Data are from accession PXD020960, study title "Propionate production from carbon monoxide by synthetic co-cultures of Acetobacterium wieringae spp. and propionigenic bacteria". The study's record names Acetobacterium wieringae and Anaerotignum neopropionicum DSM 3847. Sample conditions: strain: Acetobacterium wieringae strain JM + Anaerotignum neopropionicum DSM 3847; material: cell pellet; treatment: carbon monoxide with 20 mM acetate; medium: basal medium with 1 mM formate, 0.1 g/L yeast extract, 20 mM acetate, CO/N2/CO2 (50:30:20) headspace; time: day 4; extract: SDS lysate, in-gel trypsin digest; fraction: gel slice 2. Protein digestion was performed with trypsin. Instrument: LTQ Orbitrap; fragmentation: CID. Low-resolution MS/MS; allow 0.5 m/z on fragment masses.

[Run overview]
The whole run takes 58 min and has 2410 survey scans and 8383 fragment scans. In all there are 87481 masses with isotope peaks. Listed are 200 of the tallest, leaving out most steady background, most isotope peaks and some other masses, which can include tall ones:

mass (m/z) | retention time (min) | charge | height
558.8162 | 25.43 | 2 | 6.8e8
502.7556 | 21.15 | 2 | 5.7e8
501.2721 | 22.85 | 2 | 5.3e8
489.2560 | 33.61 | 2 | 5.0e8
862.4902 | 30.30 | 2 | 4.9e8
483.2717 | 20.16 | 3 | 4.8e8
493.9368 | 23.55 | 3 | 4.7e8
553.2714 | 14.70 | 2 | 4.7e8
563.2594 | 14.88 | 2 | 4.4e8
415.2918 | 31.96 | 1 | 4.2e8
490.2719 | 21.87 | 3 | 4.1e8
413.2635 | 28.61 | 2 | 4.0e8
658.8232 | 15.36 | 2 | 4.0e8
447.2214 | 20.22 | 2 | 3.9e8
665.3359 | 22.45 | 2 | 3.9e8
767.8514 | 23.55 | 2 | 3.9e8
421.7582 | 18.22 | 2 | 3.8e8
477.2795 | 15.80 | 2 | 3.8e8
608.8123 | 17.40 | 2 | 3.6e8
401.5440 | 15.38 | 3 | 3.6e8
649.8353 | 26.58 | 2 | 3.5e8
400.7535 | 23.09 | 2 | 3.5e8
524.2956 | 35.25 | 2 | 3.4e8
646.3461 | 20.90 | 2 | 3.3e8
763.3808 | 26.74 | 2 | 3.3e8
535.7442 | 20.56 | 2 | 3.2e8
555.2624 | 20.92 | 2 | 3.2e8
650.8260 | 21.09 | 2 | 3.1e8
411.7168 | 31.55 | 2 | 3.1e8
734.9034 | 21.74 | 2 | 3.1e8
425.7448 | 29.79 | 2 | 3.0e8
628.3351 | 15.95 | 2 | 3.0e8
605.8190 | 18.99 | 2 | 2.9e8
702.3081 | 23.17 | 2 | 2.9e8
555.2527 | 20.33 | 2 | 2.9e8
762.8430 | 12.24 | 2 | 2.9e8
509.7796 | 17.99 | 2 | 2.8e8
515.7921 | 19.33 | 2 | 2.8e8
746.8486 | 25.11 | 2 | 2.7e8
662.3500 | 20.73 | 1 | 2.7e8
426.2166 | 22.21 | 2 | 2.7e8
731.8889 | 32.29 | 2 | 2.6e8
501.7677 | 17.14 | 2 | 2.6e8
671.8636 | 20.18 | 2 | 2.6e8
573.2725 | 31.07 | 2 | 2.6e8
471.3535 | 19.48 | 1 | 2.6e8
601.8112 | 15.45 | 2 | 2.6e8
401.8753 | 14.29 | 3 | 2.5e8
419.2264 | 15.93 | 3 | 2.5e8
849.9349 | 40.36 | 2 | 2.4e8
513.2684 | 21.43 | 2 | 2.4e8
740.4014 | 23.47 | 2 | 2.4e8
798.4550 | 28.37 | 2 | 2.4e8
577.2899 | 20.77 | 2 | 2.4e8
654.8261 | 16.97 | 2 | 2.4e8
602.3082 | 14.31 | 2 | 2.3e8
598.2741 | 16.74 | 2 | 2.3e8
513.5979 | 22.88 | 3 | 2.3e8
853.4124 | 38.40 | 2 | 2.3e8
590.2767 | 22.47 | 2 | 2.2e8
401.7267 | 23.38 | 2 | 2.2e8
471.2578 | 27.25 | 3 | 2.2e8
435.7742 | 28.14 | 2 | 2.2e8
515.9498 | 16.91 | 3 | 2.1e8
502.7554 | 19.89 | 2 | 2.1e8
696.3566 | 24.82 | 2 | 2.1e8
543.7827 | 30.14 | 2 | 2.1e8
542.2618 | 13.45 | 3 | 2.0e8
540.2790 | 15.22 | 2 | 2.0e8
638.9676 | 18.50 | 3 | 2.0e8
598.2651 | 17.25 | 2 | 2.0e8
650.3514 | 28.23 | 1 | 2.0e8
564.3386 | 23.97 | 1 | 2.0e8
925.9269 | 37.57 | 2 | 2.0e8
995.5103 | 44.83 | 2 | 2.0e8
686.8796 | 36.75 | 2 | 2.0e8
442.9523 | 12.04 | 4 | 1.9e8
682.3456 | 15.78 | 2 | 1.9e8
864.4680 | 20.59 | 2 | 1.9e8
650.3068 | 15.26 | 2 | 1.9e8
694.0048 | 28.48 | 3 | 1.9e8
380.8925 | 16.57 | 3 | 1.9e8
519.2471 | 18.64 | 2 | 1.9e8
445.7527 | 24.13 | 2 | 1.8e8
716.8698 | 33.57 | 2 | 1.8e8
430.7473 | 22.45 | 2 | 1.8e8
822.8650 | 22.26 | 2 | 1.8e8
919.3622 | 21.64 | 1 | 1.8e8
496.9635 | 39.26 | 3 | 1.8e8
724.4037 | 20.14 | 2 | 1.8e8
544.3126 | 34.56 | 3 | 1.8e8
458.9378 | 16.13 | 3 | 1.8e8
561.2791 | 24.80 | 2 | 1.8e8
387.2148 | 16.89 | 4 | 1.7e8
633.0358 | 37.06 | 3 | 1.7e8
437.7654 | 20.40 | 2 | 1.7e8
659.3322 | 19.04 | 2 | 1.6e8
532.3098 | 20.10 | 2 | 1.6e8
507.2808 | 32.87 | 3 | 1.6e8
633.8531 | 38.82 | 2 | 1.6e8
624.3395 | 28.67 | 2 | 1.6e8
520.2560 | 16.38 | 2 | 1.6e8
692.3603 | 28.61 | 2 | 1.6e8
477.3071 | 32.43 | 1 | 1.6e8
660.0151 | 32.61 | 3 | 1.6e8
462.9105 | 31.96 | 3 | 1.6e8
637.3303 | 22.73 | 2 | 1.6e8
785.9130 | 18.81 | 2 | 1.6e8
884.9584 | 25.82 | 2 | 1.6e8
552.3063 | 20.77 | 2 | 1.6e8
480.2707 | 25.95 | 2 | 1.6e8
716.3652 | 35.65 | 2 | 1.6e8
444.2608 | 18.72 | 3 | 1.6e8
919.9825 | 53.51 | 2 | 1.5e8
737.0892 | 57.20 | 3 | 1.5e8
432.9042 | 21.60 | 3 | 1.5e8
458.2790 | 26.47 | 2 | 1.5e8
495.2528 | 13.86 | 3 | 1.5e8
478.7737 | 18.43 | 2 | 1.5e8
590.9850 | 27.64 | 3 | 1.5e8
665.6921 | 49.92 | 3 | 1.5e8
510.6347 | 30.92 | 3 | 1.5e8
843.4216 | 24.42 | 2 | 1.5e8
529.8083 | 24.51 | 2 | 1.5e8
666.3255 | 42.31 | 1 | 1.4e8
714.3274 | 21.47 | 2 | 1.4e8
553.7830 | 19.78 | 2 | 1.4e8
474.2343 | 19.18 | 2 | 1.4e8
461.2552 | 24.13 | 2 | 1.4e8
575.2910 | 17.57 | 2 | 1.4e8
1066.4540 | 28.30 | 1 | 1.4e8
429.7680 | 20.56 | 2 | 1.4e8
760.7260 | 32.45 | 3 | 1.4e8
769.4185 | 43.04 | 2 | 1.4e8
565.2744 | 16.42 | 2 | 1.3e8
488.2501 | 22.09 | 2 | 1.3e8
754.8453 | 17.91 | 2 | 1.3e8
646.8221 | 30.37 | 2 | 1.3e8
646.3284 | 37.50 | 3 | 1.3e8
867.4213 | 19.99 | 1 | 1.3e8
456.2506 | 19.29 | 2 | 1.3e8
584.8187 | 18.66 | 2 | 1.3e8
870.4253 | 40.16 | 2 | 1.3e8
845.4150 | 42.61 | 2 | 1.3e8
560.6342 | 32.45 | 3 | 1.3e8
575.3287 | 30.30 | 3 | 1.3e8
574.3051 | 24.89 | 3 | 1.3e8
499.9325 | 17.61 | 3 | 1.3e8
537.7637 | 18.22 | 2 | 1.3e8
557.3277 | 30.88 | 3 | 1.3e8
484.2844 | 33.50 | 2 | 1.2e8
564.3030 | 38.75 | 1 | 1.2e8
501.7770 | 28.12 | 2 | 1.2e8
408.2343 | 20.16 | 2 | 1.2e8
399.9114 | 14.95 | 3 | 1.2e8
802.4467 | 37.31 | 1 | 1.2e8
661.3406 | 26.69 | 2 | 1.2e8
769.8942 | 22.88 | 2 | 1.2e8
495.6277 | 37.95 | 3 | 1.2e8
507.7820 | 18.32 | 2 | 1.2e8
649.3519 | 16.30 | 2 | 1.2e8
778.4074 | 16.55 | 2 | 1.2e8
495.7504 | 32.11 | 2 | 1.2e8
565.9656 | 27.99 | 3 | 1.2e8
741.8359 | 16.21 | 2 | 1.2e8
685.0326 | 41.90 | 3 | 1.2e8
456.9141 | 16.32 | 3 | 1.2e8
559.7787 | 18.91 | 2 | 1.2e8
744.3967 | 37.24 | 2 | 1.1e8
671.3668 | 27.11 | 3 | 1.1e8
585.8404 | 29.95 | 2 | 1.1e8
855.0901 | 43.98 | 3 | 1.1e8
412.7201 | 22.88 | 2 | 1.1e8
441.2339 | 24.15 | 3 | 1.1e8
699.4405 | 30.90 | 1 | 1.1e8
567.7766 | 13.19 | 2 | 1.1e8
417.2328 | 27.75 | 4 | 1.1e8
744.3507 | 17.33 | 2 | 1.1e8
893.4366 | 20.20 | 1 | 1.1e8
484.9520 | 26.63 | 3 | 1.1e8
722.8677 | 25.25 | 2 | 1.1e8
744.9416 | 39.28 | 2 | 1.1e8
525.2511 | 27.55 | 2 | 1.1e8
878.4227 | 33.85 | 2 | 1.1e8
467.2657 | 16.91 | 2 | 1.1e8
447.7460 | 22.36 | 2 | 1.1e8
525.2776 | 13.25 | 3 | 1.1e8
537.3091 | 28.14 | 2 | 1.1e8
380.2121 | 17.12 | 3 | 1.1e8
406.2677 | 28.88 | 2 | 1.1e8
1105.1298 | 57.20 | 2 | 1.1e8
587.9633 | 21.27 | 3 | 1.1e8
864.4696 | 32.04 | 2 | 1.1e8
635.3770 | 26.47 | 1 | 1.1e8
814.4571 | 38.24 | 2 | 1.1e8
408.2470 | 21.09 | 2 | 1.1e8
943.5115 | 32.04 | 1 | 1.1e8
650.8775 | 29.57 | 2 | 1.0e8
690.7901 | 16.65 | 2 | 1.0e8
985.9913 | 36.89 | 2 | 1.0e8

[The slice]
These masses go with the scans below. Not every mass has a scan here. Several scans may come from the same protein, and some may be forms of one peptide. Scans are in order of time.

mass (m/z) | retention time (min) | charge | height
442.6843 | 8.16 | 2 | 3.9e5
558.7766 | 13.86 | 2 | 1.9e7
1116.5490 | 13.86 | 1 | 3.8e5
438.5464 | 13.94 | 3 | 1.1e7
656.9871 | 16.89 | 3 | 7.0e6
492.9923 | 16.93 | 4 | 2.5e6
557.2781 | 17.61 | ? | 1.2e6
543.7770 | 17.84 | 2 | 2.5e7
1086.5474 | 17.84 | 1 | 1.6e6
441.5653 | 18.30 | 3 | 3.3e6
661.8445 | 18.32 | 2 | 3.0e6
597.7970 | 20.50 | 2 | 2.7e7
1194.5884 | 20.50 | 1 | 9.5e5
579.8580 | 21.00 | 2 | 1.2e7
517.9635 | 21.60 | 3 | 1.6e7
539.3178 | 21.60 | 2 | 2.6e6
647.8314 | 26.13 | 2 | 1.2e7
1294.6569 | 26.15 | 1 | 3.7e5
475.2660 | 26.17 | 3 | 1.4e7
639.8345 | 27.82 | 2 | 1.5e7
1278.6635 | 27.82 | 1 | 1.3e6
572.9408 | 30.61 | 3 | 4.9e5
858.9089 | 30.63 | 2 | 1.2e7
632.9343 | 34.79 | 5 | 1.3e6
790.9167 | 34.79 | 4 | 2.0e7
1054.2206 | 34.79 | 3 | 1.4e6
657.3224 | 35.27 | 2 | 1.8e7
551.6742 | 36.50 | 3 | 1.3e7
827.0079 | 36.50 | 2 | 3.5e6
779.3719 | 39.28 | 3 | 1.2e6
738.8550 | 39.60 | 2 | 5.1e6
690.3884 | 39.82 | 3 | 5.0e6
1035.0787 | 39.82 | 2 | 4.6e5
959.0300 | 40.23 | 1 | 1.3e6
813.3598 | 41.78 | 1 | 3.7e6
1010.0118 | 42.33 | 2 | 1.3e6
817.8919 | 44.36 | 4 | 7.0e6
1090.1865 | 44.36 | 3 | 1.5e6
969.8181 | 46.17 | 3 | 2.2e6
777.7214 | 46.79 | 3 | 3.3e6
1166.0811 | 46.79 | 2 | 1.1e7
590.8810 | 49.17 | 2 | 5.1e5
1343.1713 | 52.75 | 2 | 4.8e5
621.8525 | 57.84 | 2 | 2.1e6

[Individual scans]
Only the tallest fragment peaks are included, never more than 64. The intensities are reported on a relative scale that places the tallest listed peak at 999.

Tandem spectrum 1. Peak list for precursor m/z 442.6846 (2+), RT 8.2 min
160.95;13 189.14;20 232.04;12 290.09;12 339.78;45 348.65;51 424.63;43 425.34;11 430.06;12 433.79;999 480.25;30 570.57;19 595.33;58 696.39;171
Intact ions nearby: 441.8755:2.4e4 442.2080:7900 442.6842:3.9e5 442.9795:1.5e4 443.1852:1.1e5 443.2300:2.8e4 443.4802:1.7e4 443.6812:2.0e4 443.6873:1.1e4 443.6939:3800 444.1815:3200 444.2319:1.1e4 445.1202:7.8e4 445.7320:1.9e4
Top candidate: GMTDTM(ox)GR
Estimated confidence: near certain
Peak identities: 480.25 [y4+], 595.33 [y5+], 696.39 [y6+], 348.65 [y6++], 189.14 [b2+], 339.78 [y6-H2O++], 433.79 [parent-H2O++]

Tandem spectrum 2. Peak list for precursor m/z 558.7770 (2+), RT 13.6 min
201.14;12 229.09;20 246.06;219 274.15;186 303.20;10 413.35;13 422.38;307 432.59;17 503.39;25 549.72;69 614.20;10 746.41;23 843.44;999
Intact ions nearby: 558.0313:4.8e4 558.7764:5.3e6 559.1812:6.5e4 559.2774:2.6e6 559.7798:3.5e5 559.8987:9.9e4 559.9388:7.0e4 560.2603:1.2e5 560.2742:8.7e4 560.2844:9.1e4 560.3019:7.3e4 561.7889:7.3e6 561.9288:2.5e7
Top candidate: C(cam)IPGSVAEQR
Estimated confidence: near certain
Peak identities: 303.20 [y2+], 503.39 [y4+], 746.41 [y7+], 843.44 [y8+], 422.38 [y8++], 274.15 [b2+], 246.06 [a2+], 549.72 [parent-H2O++]

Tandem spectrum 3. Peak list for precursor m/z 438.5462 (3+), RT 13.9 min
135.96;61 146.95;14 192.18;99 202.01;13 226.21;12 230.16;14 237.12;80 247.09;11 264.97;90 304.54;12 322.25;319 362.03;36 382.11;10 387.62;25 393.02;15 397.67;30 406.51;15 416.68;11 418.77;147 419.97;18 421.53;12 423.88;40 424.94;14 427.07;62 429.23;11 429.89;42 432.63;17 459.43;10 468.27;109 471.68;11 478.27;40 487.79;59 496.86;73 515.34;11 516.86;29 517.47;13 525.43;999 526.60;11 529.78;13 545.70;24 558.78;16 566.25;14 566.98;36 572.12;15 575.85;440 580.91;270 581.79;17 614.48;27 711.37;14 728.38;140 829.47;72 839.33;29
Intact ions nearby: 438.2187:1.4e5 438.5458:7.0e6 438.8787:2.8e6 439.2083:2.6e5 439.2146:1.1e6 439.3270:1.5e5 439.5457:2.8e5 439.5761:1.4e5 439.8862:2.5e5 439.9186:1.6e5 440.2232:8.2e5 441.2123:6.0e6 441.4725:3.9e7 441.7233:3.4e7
Top candidate: YTNVNREDFR
Estimated confidence: near certain
Peak identities: 322.25 [y2+], 418.77 [y6++], 468.27 [y7++], 525.43 [y8++], 575.85 [y9++], 264.97 [b2+], 478.27 [b4+], 496.86 [b8++], 566.98 [y9-H2O++], 487.79 [b8-H2O++], 237.12 [a2+]

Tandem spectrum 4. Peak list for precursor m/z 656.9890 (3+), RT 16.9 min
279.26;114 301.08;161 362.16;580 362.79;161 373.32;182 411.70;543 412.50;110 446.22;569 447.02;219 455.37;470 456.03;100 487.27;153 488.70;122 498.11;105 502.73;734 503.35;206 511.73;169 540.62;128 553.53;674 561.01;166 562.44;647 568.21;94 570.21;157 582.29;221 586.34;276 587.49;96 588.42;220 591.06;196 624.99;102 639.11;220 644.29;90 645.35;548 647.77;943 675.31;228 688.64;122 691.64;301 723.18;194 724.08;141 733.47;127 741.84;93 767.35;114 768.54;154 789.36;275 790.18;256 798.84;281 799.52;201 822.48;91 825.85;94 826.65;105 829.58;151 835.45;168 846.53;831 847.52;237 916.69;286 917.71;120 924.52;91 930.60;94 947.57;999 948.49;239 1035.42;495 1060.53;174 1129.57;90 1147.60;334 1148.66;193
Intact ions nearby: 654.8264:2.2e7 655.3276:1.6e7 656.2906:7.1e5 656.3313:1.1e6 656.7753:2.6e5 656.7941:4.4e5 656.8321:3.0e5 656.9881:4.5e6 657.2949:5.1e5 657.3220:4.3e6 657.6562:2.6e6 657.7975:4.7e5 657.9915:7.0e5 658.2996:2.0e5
Top candidate: HYEGVHVSITGNSTNPTR
Estimated confidence: near certain
Peak identities: 373.32 [y3+], 588.42 [y5+], 675.31 [y6+], 789.36 [y7+], 846.53 [y8+], 947.57 [y9+], 1060.53 [y10+], 1147.60 [y11+], 916.69 [y17++], 586.34 [b5+], 362.16 [b6++], 822.48 [b7+], 411.70 [b7++], 455.37 [b8++], 511.73 [b9++], 562.44 [b10++], 591.06 [b11++], 647.77 [b12++], 691.64 [b13++], 553.53 [b10-H2O++], 487.27 [b4+ or y4+], 741.84 [b14++ or y14++], 587.49 [b5+ iso1], 948.49 [y9+ iso1], 1148.66 [y11+ iso1]

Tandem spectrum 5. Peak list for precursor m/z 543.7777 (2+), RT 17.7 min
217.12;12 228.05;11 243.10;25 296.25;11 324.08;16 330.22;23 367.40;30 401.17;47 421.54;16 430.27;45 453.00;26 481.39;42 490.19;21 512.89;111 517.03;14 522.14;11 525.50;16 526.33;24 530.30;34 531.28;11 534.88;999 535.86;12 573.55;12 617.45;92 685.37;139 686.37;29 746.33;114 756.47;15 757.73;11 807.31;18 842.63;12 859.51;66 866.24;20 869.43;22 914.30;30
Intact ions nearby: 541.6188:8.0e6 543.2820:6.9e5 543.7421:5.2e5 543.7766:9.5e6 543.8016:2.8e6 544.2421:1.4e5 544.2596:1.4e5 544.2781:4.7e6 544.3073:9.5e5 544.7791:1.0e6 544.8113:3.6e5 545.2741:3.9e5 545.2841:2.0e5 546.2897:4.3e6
Top candidate: QVIESYYGK
Estimated confidence: near certain
Peak identities: 367.40 [y3+], 530.30 [y4+], 617.45 [y5+], 746.33 [y6+], 859.51 [y7+], 430.27 [y7++], 534.88 [parent-H2O++], 531.28 [y4+ iso1]

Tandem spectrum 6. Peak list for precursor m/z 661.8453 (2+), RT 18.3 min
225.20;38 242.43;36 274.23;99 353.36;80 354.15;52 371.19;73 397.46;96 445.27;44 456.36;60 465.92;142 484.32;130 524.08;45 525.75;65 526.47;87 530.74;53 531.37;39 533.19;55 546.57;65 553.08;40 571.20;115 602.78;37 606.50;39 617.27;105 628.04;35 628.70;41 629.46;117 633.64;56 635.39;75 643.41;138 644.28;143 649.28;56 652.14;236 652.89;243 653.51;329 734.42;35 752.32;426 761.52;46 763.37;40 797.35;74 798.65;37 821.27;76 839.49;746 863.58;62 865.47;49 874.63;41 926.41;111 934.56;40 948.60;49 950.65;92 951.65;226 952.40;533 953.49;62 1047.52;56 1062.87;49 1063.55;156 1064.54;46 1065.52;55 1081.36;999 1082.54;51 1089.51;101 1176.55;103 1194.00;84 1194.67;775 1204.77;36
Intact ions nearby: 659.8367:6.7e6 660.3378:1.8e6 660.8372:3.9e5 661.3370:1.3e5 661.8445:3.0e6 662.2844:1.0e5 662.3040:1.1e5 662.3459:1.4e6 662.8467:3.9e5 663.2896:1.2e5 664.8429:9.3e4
Top candidate: KIEISPEEYSK
Estimated confidence: near certain
Peak identities: 397.46 [y3+], 526.47 [y4+], 752.32 [y6+], 839.49 [y7+], 952.40 [y8+], 1081.36 [y9+], 1194.67 [y10+], 371.19 [b3+], 484.32 [b4+], 571.20 [b5+], 797.35 [b7+], 926.41 [b8+], 1089.51 [b9+], 1176.55 [b10+], 734.42 [y6-H2O+], 821.27 [y7-H2O+], 934.56 [y8-H2O+], 1063.55 [y9-H2O+], 225.20 [b2-NH3+], 353.36 [b3-H2O+], 456.36 [a4+], 652.89 [parent-H2O++], 953.49 [y8+ iso1], 1082.54 [y9+ iso1]

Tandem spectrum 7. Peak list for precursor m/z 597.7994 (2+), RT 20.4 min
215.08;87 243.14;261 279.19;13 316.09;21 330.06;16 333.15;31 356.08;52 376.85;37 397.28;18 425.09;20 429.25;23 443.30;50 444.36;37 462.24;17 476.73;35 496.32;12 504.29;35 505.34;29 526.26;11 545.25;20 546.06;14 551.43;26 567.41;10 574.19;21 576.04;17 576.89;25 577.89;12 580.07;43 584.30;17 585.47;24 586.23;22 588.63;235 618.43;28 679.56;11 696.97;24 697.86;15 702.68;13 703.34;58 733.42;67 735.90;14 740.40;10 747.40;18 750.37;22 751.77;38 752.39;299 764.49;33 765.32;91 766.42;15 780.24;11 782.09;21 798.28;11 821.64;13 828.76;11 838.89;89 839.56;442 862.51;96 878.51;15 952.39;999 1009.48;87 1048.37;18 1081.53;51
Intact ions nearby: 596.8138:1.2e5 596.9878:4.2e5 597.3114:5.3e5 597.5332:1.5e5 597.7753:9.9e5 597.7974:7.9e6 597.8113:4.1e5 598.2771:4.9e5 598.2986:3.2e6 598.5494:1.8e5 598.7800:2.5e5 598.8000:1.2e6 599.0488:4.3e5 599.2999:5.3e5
Compared with scan 6, this peptide measures about 128.09 Da lighter. Shared peaks include scan 6's y6+, y7+, y8+ and y9+. Moved by the same mass: that scan's b3+ to 243.14 (b2+ here), b4+ to 356.08 (b3+ here), b5+ to 443.30 (b4+ here).
Top candidate: IEISPEEYSK
Estimated confidence: near certain
Peak identities: 752.39 [y6+], 376.85 [y6++], 839.56 [y7+], 952.39 [y8+], 476.73 [y8++], 1081.53 [y9+], 243.14 [b2+], 356.08 [b3+], 443.30 [b4+], 215.08 [a2+], 588.63 [parent-H2O++]

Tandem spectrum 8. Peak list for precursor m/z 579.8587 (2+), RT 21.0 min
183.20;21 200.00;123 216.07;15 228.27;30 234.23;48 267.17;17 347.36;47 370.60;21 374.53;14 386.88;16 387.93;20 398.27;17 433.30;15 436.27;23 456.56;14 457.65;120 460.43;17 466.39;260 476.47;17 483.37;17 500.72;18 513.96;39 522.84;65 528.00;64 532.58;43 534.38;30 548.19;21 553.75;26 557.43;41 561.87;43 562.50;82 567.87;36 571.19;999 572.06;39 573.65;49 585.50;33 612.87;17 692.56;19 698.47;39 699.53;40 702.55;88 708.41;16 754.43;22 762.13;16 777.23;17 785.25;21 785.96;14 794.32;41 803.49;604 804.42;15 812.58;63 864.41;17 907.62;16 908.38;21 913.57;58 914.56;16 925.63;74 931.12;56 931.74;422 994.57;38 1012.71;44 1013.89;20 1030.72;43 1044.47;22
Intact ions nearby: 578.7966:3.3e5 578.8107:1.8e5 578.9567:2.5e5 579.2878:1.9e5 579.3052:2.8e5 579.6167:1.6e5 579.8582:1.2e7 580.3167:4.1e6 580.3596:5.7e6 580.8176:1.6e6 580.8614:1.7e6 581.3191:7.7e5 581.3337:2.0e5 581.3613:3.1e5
Top candidate: NIKTELILSK
Estimated confidence: near certain
Peak identities: 234.23 [y2+], 347.36 [y3+], 460.43 [y4+], 702.55 [y6+], 803.49 [y7+], 931.74 [y8+], 466.39 [y8++], 228.27 [b2+], 699.53 [b6+], 812.58 [b7+], 925.63 [b8+], 1012.71 [b9+], 457.65 [y8-H2O++], 571.19 [parent-H2O++], 804.42 [y7+ iso1], 1013.89 [b9+ iso1]

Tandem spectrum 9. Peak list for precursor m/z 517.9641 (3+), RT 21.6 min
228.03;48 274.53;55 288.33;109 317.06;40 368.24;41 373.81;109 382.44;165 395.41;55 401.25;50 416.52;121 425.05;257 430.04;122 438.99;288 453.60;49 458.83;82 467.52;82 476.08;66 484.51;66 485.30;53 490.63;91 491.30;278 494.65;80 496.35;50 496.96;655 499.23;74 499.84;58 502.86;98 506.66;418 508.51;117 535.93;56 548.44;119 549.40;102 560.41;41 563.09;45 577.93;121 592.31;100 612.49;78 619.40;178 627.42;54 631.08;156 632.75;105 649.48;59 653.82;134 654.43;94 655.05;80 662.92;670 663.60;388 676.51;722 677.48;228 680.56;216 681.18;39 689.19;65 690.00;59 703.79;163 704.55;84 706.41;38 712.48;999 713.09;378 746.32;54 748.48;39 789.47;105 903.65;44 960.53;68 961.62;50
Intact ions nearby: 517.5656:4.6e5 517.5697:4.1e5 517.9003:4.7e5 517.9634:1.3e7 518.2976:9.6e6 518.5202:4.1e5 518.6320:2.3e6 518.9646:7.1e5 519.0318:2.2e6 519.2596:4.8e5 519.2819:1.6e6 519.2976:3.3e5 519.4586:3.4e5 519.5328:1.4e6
Top candidate: KVGLGHGNLGAM(ox)LLR
Estimated confidence: likely
Competing matches: KVGIGHGNLGAM(ox)LLR - long shot
The sequence fits with Ile and with Leu.
Peak identities (first sequence): 288.33 [y2+], 401.25 [y3+], 548.44 [y4+], 619.40 [y5+], 676.51 [y6+], 789.47 [y7+], 395.41 [y7++], 903.65 [y8+], 960.53 [y9+], 577.93 [y11++], 662.92 [y13++], 712.48 [y14++], 592.31 [b6+], 649.48 [b7+], 382.44 [b8++], 438.99 [b9++], 467.52 [b10++], 502.86 [b11++], 430.04 [b9-H2O++], 680.56 [b14-H2O++], 677.48 [y6+ iso1], 961.62 [y9+ iso1]

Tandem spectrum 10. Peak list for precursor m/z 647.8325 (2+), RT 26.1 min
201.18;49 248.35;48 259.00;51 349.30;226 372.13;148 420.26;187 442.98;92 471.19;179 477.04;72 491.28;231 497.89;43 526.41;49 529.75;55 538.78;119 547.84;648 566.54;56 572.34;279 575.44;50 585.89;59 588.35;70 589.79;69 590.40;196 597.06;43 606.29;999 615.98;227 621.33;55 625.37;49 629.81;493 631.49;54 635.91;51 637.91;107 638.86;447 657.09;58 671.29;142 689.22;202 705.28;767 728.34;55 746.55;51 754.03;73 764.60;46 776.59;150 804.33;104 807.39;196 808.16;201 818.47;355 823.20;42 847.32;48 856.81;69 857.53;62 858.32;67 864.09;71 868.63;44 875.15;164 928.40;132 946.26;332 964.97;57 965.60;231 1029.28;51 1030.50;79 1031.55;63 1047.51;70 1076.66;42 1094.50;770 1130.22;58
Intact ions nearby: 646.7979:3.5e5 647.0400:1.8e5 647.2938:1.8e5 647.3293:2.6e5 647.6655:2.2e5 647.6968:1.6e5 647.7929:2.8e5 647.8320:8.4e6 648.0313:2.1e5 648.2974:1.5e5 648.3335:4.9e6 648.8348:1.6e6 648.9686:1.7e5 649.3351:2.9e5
Top candidate: TVEM(ox)LVDAATTK
Estimated confidence: near certain
Peak identities: 248.35 [y2+], 349.30 [y3+], 420.26 [y4+], 491.28 [y5+], 606.29 [y6+], 705.28 [y7+], 818.47 [y8+], 965.60 [y9+], 1094.50 [y10+], 547.84 [y10++], 201.18 [b2+], 477.04 [b4+], 590.40 [b5+], 689.22 [b6+], 804.33 [b7+], 946.26 [b9+], 1047.51 [b10+], 1076.66 [y10-H2O+], 538.78 [y10-H2O++], 572.34 [b5-H2O+], 671.29 [b6-H2O+], 857.53 [b8-H2O+], 928.40 [b9-H2O+], 638.86 [parent-H2O++]

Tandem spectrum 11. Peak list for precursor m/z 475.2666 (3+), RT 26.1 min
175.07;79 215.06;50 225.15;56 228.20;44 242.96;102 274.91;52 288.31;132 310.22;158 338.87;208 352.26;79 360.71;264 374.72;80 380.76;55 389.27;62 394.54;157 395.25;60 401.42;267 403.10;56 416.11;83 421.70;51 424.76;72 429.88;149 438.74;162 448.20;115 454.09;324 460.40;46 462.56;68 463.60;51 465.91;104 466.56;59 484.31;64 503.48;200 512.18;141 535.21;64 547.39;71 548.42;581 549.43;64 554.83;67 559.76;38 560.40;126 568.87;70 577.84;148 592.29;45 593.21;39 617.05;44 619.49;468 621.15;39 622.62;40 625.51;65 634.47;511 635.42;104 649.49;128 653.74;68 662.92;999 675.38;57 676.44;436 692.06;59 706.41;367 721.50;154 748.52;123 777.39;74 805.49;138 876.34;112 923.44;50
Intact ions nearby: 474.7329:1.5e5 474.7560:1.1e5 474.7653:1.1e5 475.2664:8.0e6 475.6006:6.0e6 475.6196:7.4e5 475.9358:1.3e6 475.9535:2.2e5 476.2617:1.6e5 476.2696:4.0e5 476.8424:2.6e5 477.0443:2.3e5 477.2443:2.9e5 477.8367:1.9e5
Top candidate: VGLGHGNLGAM(ox)LLR
Estimated confidence: likely
Competing matches: VGIGHGNLGAM(ox)LLR - long shot
The sequence fits with Ile and with Leu.
Peak identities (first sequence): 288.31 [y2+], 401.42 [y3+], 548.42 [y4+], 619.49 [y5+], 676.44 [y6+], 338.87 [y6++], 577.84 [y11++], 634.47 [y12++], 662.92 [y13++], 748.52 [b8+], 374.72 [b8++], 805.49 [b9+], 438.74 [b10++], 512.18 [b11++], 394.54 [b9-H2O++], 429.88 [b10-H2O++], 503.48 [b11-H2O++ or b6-H2O+]

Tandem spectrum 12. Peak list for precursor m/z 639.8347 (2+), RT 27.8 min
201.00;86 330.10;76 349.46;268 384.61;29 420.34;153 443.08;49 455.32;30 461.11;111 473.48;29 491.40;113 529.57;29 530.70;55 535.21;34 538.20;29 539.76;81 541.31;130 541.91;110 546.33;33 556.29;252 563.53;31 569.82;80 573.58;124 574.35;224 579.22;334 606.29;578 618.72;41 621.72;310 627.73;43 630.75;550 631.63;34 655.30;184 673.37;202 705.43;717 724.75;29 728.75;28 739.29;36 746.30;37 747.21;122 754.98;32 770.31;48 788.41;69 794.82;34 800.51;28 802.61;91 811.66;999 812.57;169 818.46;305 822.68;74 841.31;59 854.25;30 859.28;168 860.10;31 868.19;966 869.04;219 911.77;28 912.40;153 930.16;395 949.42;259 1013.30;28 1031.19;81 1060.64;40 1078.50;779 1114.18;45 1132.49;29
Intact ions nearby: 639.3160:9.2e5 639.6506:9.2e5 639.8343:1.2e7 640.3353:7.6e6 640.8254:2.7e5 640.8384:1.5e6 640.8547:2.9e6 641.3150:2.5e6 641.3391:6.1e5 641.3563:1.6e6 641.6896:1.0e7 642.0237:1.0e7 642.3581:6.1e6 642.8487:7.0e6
Relative to scan 10, this peptide measures about 16.00 Da lighter. The peaks in common include that scan's b2+, y3+, y4+, y5+, y6+, y7+ and y8+. Shifted by that mass: that scan's b4+ to 461.11, b5+ to 574.35, b6+ to 673.37, b7+ to 788.41, y9+ to 949.42.
Top candidate: TVEMLVDAATTK
Estimated confidence: near certain
Peak identities: 349.46 [y3+], 420.34 [y4+], 491.40 [y5+], 606.29 [y6+], 705.43 [y7+], 818.46 [y8+], 949.42 [y9+], 1078.50 [y10+], 539.76 [y10++], 201.00 [b2+], 330.10 [b3+], 461.11 [b4+], 574.35 [b5+], 673.37 [b6+], 788.41 [b7+], 859.28 [b8+], 1132.49 [b11+], 800.51 [y8-H2O+], 1060.64 [y10-H2O+], 443.08 [b4-H2O+], 556.29 [b5-H2O+], 655.30 [b6-H2O+], 770.31 [b7-H2O+], 841.31 [b8-H2O+], 912.40 [b9-H2O+], 546.33 [a5+], 630.75 [parent-H2O++], 860.10 [b8+ iso1]

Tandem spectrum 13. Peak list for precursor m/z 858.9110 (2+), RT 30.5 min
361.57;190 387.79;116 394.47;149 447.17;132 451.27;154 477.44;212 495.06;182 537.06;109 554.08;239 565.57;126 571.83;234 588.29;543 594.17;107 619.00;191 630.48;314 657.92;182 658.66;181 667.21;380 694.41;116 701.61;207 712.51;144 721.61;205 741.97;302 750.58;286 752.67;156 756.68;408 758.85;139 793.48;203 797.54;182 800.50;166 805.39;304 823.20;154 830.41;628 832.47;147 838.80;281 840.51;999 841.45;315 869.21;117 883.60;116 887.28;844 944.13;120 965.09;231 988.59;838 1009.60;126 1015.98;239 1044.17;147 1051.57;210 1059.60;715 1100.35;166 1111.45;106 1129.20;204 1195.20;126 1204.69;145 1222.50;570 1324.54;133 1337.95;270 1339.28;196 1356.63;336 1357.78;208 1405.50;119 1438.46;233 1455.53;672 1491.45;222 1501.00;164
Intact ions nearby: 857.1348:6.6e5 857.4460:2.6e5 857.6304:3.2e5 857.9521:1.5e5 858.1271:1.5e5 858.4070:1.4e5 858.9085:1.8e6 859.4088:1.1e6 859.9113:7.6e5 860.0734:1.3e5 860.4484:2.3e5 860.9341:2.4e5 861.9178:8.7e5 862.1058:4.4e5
Top candidate: TDYDYATGELNIVSR
Estimated confidence: near certain
Peak identities: 588.29 [y5+], 701.61 [y6+], 830.41 [y7+], 988.59 [y9+], 1059.60 [y10+], 1222.50 [y11+], 495.06 [b4+], 1356.63 [b12+], 1455.53 [b13+], 869.21 [b8-H2O+], 1111.45 [b10-H2O+], 887.28 [b8+ or y8+], 1357.78 [b12+ iso1]

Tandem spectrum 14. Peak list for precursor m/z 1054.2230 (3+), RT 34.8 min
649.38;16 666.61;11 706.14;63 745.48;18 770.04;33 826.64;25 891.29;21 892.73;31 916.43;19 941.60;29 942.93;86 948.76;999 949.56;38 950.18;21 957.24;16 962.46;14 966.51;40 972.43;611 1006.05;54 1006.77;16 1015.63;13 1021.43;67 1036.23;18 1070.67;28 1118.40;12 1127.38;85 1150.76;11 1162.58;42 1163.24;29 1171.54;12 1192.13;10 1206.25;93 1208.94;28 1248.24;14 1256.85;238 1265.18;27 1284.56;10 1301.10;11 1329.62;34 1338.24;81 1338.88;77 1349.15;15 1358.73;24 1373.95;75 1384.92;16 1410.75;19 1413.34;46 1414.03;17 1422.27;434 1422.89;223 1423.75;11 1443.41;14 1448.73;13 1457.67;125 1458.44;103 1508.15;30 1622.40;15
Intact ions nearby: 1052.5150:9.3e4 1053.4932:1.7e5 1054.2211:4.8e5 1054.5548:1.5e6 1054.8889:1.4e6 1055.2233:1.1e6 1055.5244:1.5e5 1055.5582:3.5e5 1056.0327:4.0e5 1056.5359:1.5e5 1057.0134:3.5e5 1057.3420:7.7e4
Top candidate: VFAPAYTSALEETEIKPVTRPDLENIEK
Estimated confidence: near certain
Peak identities: 706.14 [y12++], 826.64 [y14++], 891.29 [y15++], 941.60 [y16++], 1006.05 [y17++], 1070.67 [y18++], 1127.38 [y19++], 1162.58 [y20++], 1206.25 [y21++], 1256.85 [y22++], 1338.24 [y23++], 892.73 [y23+++], 1373.95 [y24++], 1422.27 [y25++], 948.76 [y25+++], 1457.67 [y26++], 972.43 [y26+++], 1208.94 [b22++], 1265.18 [b23++], 1508.15 [b27++], 1413.34 [y25-H2O++], 942.93 [y25-H2O+++ or y25-NH3+++]

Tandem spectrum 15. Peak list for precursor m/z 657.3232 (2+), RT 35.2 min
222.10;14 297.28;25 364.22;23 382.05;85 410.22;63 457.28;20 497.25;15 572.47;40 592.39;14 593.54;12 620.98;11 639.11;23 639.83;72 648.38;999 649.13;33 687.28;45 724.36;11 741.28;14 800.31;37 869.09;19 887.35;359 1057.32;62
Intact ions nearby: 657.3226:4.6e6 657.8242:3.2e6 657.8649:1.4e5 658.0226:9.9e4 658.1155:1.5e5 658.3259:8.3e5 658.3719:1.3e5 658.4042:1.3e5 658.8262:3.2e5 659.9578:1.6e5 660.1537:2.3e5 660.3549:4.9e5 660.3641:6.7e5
Top candidate: QQGISLDDYFK
Estimated confidence: near certain
Peak identities: 457.28 [y3+], 572.47 [y4+], 687.28 [y5+], 800.31 [y6+], 887.35 [y7+], 1057.32 [y9+], 297.28 [b3-NH3+], 410.22 [b4-NH3+], 497.25 [b5-NH3+], 724.36 [b7-H2O+], 648.38 [parent-H2O++]

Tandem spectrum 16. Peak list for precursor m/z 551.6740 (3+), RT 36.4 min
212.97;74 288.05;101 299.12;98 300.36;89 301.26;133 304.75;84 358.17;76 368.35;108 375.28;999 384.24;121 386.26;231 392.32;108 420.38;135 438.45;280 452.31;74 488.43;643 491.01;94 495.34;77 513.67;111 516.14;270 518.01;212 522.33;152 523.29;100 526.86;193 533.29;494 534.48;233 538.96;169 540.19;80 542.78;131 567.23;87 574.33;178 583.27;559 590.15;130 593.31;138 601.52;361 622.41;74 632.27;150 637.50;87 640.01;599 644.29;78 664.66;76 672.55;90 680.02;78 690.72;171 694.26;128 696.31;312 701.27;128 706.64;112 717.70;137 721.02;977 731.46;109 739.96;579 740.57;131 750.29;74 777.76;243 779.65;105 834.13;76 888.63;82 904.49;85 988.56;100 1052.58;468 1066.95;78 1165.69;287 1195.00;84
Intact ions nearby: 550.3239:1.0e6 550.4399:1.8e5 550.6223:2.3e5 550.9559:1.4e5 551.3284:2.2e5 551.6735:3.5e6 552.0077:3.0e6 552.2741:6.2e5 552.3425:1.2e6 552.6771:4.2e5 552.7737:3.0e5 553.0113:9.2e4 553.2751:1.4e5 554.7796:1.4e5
Top candidate: VILNGLGKDAALIISR
Estimated confidence: near certain
Peak identities: 375.28 [y3+], 488.43 [y4+], 601.52 [y5+], 301.26 [y5++], 672.55 [y6+], 522.33 [y10++], 664.66 [y13++], 721.02 [y14++], 777.76 [y15++], 212.97 [b2+], 1052.58 [b11+], 526.86 [b11++], 1165.69 [b12+], 583.27 [b12++], 640.01 [b13++], 696.31 [b14++], 739.96 [b15++], 358.17 [y3-NH3+], 593.31 [b6-NH3+], 518.01 [b11-H2O++]

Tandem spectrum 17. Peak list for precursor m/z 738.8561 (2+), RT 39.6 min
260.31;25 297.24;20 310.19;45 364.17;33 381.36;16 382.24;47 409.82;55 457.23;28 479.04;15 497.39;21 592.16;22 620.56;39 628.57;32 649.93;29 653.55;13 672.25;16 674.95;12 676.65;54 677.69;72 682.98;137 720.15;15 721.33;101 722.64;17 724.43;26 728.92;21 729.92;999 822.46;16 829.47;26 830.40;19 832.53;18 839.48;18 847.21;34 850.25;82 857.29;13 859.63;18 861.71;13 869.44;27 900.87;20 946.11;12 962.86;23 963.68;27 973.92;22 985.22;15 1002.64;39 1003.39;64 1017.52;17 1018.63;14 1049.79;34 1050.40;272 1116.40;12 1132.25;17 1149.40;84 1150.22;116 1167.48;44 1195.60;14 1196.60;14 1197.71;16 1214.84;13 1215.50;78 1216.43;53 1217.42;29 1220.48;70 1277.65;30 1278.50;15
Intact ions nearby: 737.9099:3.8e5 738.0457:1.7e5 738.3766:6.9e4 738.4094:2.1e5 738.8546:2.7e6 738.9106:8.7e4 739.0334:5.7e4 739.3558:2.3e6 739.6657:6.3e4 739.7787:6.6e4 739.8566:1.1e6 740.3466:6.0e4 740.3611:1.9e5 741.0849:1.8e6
Against scan 15, the neutral mass is about 163.07 Da heavier. Moved by the same mass: scan 15's y5+ to 850.25 (y6+ here), y7+ to 1050.40 (y8+ here), y9+ to 1220.48 (y10+ here).
Top candidate: QQGISLDDYFKY
Estimated confidence: near certain
Peak identities: 310.19 [y2+], 457.23 [y3+], 850.25 [y6+], 1050.40 [y8+], 1220.48 [y10+], 1167.48 [b10+], 297.24 [b3-NH3+], 724.43 [b7-H2O+], 1003.39 [b9-NH3+], 1149.40 [b10-H2O+], 1150.22 [b10-NH3+], 1277.65 [b11-H2O+], 729.92 [parent-H2O++]

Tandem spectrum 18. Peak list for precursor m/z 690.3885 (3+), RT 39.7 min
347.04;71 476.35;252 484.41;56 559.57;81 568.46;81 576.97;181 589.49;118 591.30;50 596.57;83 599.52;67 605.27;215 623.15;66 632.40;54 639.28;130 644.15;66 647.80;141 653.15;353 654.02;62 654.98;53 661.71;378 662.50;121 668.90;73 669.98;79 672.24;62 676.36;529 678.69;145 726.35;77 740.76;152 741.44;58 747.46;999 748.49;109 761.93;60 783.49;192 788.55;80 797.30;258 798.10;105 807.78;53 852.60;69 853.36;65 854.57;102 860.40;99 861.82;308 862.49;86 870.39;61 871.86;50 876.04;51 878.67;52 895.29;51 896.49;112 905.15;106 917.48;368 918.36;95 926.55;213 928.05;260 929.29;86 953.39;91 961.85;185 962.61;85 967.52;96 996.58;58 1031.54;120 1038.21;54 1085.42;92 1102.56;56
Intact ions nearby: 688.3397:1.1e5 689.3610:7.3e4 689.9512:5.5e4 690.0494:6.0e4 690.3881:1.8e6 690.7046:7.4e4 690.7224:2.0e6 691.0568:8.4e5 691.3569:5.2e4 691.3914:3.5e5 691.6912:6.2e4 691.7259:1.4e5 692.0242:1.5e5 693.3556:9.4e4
Top candidate: IAKIEEVLAANGIASLEEAK
Estimated confidence: near certain
Peak identities: 476.35 [y4+], 676.36 [y6+], 747.46 [y7+], 860.40 [y8+], 917.48 [y9+], 1031.54 [y10+], 1102.56 [y11+], 783.49 [b7+], 896.49 [b8+], 967.52 [b9+], 484.41 [b9++], 576.97 [b11++], 605.27 [b12++], 661.71 [b13++], 861.82 [b17++], 926.55 [b18++], 596.57 [b12-H2O++], 788.55 [b16-H2O++], 653.15 [b13-H2O++ or y19+++], 748.49 [y7+ iso1], 918.36 [y9+ iso1]

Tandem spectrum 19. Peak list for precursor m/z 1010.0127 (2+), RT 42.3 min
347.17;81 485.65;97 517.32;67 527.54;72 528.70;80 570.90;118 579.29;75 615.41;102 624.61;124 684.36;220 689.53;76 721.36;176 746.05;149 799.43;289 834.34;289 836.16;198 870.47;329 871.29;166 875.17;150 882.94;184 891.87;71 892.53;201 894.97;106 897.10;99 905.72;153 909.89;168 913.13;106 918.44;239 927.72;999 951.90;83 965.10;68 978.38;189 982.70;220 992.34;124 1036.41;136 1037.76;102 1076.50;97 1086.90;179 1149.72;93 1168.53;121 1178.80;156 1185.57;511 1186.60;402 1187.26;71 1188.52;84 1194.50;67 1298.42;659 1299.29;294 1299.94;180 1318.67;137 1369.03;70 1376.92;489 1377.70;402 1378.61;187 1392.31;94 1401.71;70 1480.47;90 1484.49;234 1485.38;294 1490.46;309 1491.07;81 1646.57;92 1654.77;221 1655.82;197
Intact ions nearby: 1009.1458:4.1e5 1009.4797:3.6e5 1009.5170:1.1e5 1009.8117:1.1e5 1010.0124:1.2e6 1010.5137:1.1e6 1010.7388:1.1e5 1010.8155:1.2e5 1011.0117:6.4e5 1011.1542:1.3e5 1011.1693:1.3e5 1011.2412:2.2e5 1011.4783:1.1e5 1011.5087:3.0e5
Top candidate: RGITNAADASEVIGEGLQAF
Estimated confidence: near certain
Peak identities: 721.36 [y7+], 834.34 [y8+], 1149.72 [y11+], 684.36 [b7+], 799.43 [b8+], 870.47 [b9+], 1185.57 [b12+], 1298.42 [b13+], 1654.77 [b17+], 891.87 [b18++], 927.72 [b19++], 347.17 [y3-H2O+], 517.32 [y5-H2O+], 1318.67 [y13-NH3+], 1168.53 [b12-NH3+], 871.29 [b9+ iso1], 1186.60 [b12+ iso1], 1299.29 [b13+ iso1], 1655.82 [b17+ iso1]

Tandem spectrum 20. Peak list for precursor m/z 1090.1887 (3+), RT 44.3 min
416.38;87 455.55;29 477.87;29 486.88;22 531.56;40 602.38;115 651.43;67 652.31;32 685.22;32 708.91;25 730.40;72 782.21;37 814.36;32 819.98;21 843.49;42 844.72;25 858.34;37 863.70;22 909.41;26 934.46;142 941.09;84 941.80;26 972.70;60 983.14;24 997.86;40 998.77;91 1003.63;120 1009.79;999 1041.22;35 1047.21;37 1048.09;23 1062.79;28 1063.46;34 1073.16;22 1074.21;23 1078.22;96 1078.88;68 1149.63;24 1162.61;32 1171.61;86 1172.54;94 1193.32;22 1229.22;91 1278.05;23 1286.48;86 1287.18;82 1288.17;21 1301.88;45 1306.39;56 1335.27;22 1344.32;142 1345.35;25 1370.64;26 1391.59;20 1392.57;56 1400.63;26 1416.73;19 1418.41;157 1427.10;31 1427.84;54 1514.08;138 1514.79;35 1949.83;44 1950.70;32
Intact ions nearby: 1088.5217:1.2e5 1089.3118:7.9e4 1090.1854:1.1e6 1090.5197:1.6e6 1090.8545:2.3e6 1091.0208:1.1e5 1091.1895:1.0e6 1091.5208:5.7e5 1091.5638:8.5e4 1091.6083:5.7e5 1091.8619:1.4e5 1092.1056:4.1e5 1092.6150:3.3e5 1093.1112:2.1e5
Top candidate: ELPELDDDFAKDTSEFDTLDELKADVAAR
Estimated confidence: near certain
Peak identities: 416.38 [y4+], 531.56 [y5+], 602.38 [y6+], 730.40 [y7+], 843.49 [y8+], 972.70 [y9+], 486.88 [y9++], 1301.88 [y12+], 651.43 [y12++], 1416.73 [y13+], 941.09 [y17++], 998.77 [y18++], 1062.79 [y19++], 1171.61 [y21++], 1229.22 [y22++], 819.98 [y22+++], 1286.48 [y23++], 858.34 [y23+++], 1344.32 [y24++], 1400.63 [y25++], 934.46 [y25+++], 1514.08 [y27++], 1009.79 [y27+++], 1335.27 [y24-H2O++], 1003.63 [y27-H2O+++], 909.41 [b8-H2O+], 1370.64 [b12-H2O+], 1418.41 [b25-H2O++]

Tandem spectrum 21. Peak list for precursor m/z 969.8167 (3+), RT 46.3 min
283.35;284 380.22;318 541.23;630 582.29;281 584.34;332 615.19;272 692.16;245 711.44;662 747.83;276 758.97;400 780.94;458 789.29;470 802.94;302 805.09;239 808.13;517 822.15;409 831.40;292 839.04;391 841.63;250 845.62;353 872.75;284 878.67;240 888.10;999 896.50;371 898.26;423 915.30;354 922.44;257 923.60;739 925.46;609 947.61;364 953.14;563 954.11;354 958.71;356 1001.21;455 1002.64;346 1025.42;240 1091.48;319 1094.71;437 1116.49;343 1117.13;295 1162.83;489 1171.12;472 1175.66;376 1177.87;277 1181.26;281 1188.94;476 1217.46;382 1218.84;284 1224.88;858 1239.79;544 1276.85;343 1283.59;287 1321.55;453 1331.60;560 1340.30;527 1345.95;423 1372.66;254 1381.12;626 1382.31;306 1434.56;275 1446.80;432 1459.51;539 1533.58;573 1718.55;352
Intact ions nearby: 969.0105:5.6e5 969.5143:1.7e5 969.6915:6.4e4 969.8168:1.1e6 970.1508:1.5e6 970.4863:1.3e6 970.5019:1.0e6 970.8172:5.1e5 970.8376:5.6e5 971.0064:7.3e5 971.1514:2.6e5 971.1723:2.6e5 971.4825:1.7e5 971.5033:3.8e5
Top candidate: LGDYKGAEVDSLEAEITDEEIVAELAK
Estimated confidence: very likely
Peak identities: 872.75 [y8+], 1116.49 [y10+], 1217.46 [y11+], 789.29 [b15++], 896.50 [b17++], 1188.94 [b22++], 1224.88 [b23++], 1345.95 [b25++], 1381.12 [b26++], 1372.66 [b26-NH3++ or b26-H2O++]

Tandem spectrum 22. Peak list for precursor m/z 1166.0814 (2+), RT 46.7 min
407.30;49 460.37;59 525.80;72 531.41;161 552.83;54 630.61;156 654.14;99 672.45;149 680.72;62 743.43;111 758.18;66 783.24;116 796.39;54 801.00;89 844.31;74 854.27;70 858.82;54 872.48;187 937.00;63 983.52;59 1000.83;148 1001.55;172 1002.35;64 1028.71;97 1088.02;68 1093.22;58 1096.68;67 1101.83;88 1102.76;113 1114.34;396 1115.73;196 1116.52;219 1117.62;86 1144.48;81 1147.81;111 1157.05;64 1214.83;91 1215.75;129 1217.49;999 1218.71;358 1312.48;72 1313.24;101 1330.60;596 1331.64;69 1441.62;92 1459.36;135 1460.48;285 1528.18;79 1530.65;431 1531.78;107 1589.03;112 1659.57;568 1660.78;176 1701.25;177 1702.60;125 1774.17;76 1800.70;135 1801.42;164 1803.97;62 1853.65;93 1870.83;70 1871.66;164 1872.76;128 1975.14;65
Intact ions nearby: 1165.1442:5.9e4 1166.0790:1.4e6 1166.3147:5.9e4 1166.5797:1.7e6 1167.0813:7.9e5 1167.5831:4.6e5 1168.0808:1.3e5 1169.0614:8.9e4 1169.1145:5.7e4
Top candidate: GAEVDSLEAEITDEEIVAELAK
Estimated confidence: near certain
Peak identities: 460.37 [y4+], 531.41 [y5+], 630.61 [y6+], 743.43 [y7+], 1001.55 [y9+], 1116.52 [y10+], 1217.49 [y11+], 1330.60 [y12+], 1530.65 [y14+], 1659.57 [y15+], 1975.14 [y18+], 672.45 [b7+], 1114.34 [b11+], 1215.75 [b12+], 1800.70 [b17+], 1871.66 [b18+], 1028.71 [y19-H2O++], 654.14 [b7-H2O+], 783.24 [b8-H2O+], 854.27 [b9-H2O+], 1096.68 [b11-H2O+], 1853.65 [b18-H2O+], 844.31 [a9+], 872.48 [y8+ or b9+], 1441.62 [b14-H2O+ or y13-H2O+], 1459.36 [b14+ or y13+], 1157.05 [parent-H2O++], 1117.62 [y10+ iso1], 1331.64 [y12+ iso1], 1531.78 [y14+ iso1], 1872.76 [b18+ iso1]

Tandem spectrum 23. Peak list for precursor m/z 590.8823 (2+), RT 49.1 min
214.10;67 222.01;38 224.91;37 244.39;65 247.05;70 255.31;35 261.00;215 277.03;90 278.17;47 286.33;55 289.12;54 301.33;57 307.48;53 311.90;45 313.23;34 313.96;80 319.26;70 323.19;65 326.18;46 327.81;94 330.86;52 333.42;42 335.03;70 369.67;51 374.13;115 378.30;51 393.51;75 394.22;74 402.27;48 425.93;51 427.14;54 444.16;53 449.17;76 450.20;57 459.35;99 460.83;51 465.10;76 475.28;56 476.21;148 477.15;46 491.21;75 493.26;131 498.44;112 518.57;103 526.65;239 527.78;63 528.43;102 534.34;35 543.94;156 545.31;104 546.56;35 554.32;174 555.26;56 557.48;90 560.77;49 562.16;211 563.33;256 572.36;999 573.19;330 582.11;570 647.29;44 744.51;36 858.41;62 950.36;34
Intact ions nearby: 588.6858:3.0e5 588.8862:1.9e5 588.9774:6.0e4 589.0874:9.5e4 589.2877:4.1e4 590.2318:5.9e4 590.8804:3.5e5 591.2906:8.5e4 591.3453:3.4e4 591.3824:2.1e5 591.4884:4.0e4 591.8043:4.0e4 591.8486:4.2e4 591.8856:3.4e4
Top candidate: unknown

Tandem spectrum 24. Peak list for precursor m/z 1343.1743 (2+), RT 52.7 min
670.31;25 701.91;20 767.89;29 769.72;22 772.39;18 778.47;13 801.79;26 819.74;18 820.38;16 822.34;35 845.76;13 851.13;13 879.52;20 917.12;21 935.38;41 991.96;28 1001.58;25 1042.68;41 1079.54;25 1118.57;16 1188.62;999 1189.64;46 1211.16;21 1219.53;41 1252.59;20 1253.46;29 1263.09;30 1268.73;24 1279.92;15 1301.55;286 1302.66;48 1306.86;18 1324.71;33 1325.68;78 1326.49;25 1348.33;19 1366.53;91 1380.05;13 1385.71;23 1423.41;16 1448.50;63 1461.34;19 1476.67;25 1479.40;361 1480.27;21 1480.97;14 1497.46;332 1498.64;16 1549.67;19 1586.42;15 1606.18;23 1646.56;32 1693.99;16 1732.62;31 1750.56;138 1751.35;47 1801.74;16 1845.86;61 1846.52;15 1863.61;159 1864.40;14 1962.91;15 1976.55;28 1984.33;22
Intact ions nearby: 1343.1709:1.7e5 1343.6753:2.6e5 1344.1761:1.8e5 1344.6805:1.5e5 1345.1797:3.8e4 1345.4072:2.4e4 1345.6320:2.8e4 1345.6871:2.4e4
Top candidate: DTDYDLVIGSGTFIPGFEEQLIGAK
Estimated confidence: very likely
Peak identities: 1188.62 [y11+], 1301.55 [y12+], 1448.50 [y13+], 1750.56 [y17+], 1863.61 [y18+], 822.34 [b7+], 935.38 [b8+], 1079.54 [b10+], 1497.46 [b14+], 1732.62 [y17-H2O+], 1845.86 [y18-H2O+], 917.12 [b8-H2O+], 1219.53 [b12-H2O+], 1366.53 [b13-H2O+], 1479.40 [b14-H2O+], 1189.64 [y11+ iso1], 1302.66 [y12+ iso1], 1480.27 [b14-H2O+ iso1], 1498.64 [b14+ iso1]

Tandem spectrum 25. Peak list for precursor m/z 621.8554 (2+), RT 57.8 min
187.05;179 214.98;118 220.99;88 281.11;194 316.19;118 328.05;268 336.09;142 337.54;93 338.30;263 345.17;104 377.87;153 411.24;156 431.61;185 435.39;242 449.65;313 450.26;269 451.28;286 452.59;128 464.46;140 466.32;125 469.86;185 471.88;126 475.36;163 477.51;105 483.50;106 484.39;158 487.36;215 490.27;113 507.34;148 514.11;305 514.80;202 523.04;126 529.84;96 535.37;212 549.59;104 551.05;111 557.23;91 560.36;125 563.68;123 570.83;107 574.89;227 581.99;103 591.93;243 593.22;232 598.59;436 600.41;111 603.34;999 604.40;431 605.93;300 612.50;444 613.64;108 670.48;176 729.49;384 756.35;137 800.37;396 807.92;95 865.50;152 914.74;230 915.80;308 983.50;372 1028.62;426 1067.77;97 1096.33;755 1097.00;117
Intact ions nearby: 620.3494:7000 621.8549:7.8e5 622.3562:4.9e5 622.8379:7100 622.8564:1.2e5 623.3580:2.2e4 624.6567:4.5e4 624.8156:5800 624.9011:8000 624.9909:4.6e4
Top candidate: DVLDALENLLK
Estimated confidence: very likely
Peak identities: 487.36 [y4+], 729.49 [y6+], 800.37 [y7+], 915.80 [y8+], 1028.62 [y9+], 514.80 [y9++], 214.98 [b2+], 328.05 [b3+], 514.11 [b5+], 756.35 [b7+], 983.50 [b9+], 187.05 [a2+], 612.50 [parent-H2O++]

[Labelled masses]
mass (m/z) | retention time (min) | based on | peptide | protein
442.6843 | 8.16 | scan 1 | GMTDTM(ox)GR | GGGtGRT protein (A0A1F2PNP9)
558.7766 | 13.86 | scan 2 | C(cam)IPGSVAEQR | GGGtGRT protein (A0A1F2PNP9)
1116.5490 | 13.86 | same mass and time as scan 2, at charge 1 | C(cam)IPGSVAEQR | GGGtGRT protein (A0A1F2PNP9)
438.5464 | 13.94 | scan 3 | YTNVNREDFR | tig
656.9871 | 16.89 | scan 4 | HYEGVHVSITGNSTNPTR | GGGtGRT protein (A0A1F2PNP9)
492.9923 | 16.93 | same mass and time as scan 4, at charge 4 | HYEGVHVSITGNSTNPTR | GGGtGRT protein (A0A1F2PNP9)
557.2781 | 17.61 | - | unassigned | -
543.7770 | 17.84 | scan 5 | QVIESYYGK | tig
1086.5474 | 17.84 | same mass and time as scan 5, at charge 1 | QVIESYYGK | tig
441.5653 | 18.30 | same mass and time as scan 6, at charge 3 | KIEISPEEYSK | tig
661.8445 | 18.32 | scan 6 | KIEISPEEYSK | tig
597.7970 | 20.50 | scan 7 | IEISPEEYSK | tig
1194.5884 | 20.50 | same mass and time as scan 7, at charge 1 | IEISPEEYSK | tig
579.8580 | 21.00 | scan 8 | NIKTELILSK | tig
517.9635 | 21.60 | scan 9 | KVGLGHGNLGAM(ox)LLR (I or L uncertain) | GGGtGRT protein (A0A1F2PNP9)
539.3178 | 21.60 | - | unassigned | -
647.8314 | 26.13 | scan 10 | TVEM(ox)LVDAATTK | tig
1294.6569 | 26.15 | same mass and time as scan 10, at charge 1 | TVEM(ox)LVDAATTK | tig
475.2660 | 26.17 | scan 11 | VGLGHGNLGAM(ox)LLR (I or L uncertain) | GGGtGRT protein (A0A1F2PNP9)
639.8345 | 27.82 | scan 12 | TVEMLVDAATTK | tig
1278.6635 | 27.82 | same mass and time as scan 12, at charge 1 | TVEMLVDAATTK | tig
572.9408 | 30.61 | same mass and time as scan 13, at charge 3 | TDYDYATGELNIVSR | GGGtGRT protein (A0A1F2PNP9)
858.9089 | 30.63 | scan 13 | TDYDYATGELNIVSR | GGGtGRT protein (A0A1F2PNP9)
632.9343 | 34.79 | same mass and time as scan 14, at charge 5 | VFAPAYTSALEETEIKPVTRPDLENIEK | tig
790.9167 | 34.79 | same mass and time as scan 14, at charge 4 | VFAPAYTSALEETEIKPVTRPDLENIEK | tig
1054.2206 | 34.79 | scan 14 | VFAPAYTSALEETEIKPVTRPDLENIEK | tig
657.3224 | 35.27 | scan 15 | QQGISLDDYFK | tig
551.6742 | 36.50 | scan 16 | VILNGLGKDAALIISR | GGGtGRT protein (A0A1F2PNP9)
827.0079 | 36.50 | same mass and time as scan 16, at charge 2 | VILNGLGKDAALIISR | GGGtGRT protein (A0A1F2PNP9)
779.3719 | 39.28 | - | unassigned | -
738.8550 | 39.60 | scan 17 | QQGISLDDYFKY | tig
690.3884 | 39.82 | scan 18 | IAKIEEVLAANGIASLEEAK | GGGtGRT protein (A0A1F2PNP9)
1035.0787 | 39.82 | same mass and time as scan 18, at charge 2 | IAKIEEVLAANGIASLEEAK | GGGtGRT protein (A0A1F2PNP9)
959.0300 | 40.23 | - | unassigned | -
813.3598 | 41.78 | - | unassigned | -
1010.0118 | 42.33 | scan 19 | RGITNAADASEVIGEGLQAF | GGGtGRT protein (A0A1F2PNP9)
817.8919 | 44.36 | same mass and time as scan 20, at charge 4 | ELPELDDDFAKDTSEFDTLDELKADVAAR | tig
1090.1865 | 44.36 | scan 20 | ELPELDDDFAKDTSEFDTLDELKADVAAR | tig
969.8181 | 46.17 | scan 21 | LGDYKGAEVDSLEAEITDEEIVAELAK | tig
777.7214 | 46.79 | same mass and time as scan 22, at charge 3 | GAEVDSLEAEITDEEIVAELAK | tig
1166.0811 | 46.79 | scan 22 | GAEVDSLEAEITDEEIVAELAK | tig
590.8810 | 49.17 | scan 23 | unassigned | -
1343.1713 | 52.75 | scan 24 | DTDYDLVIGSGTFIPGFEEQLIGAK | tig
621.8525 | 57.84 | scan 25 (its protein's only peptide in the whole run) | DVLDALENLLK | Patatin-like phospholipase family protein (A0ABY6HG36) (rests on one peptide)

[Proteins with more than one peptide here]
- Scans 1, 2, 4, 9, 11, 13, 16, 18 and 19: 9 peptides of GGGtGRT protein (ACWI_02130, A0A1F2PNP9). These scans cover residues 11-30, 69-113, 151-166, 175-189, 216-233 and 279-286 of its 332 residues.
- Scans 3, 5, 6, 7, 8, 10, 12, 14, 15, 17, 20, 21, 22 and 24: 13 peptides of Trigger factor (tig, A0A5D0WVK8). These scans cover residues 23-33, 59-67, 78-105, 126-152, 192-216, 254-282, 333-353, 363-372 and 425-436 of its 439 residues.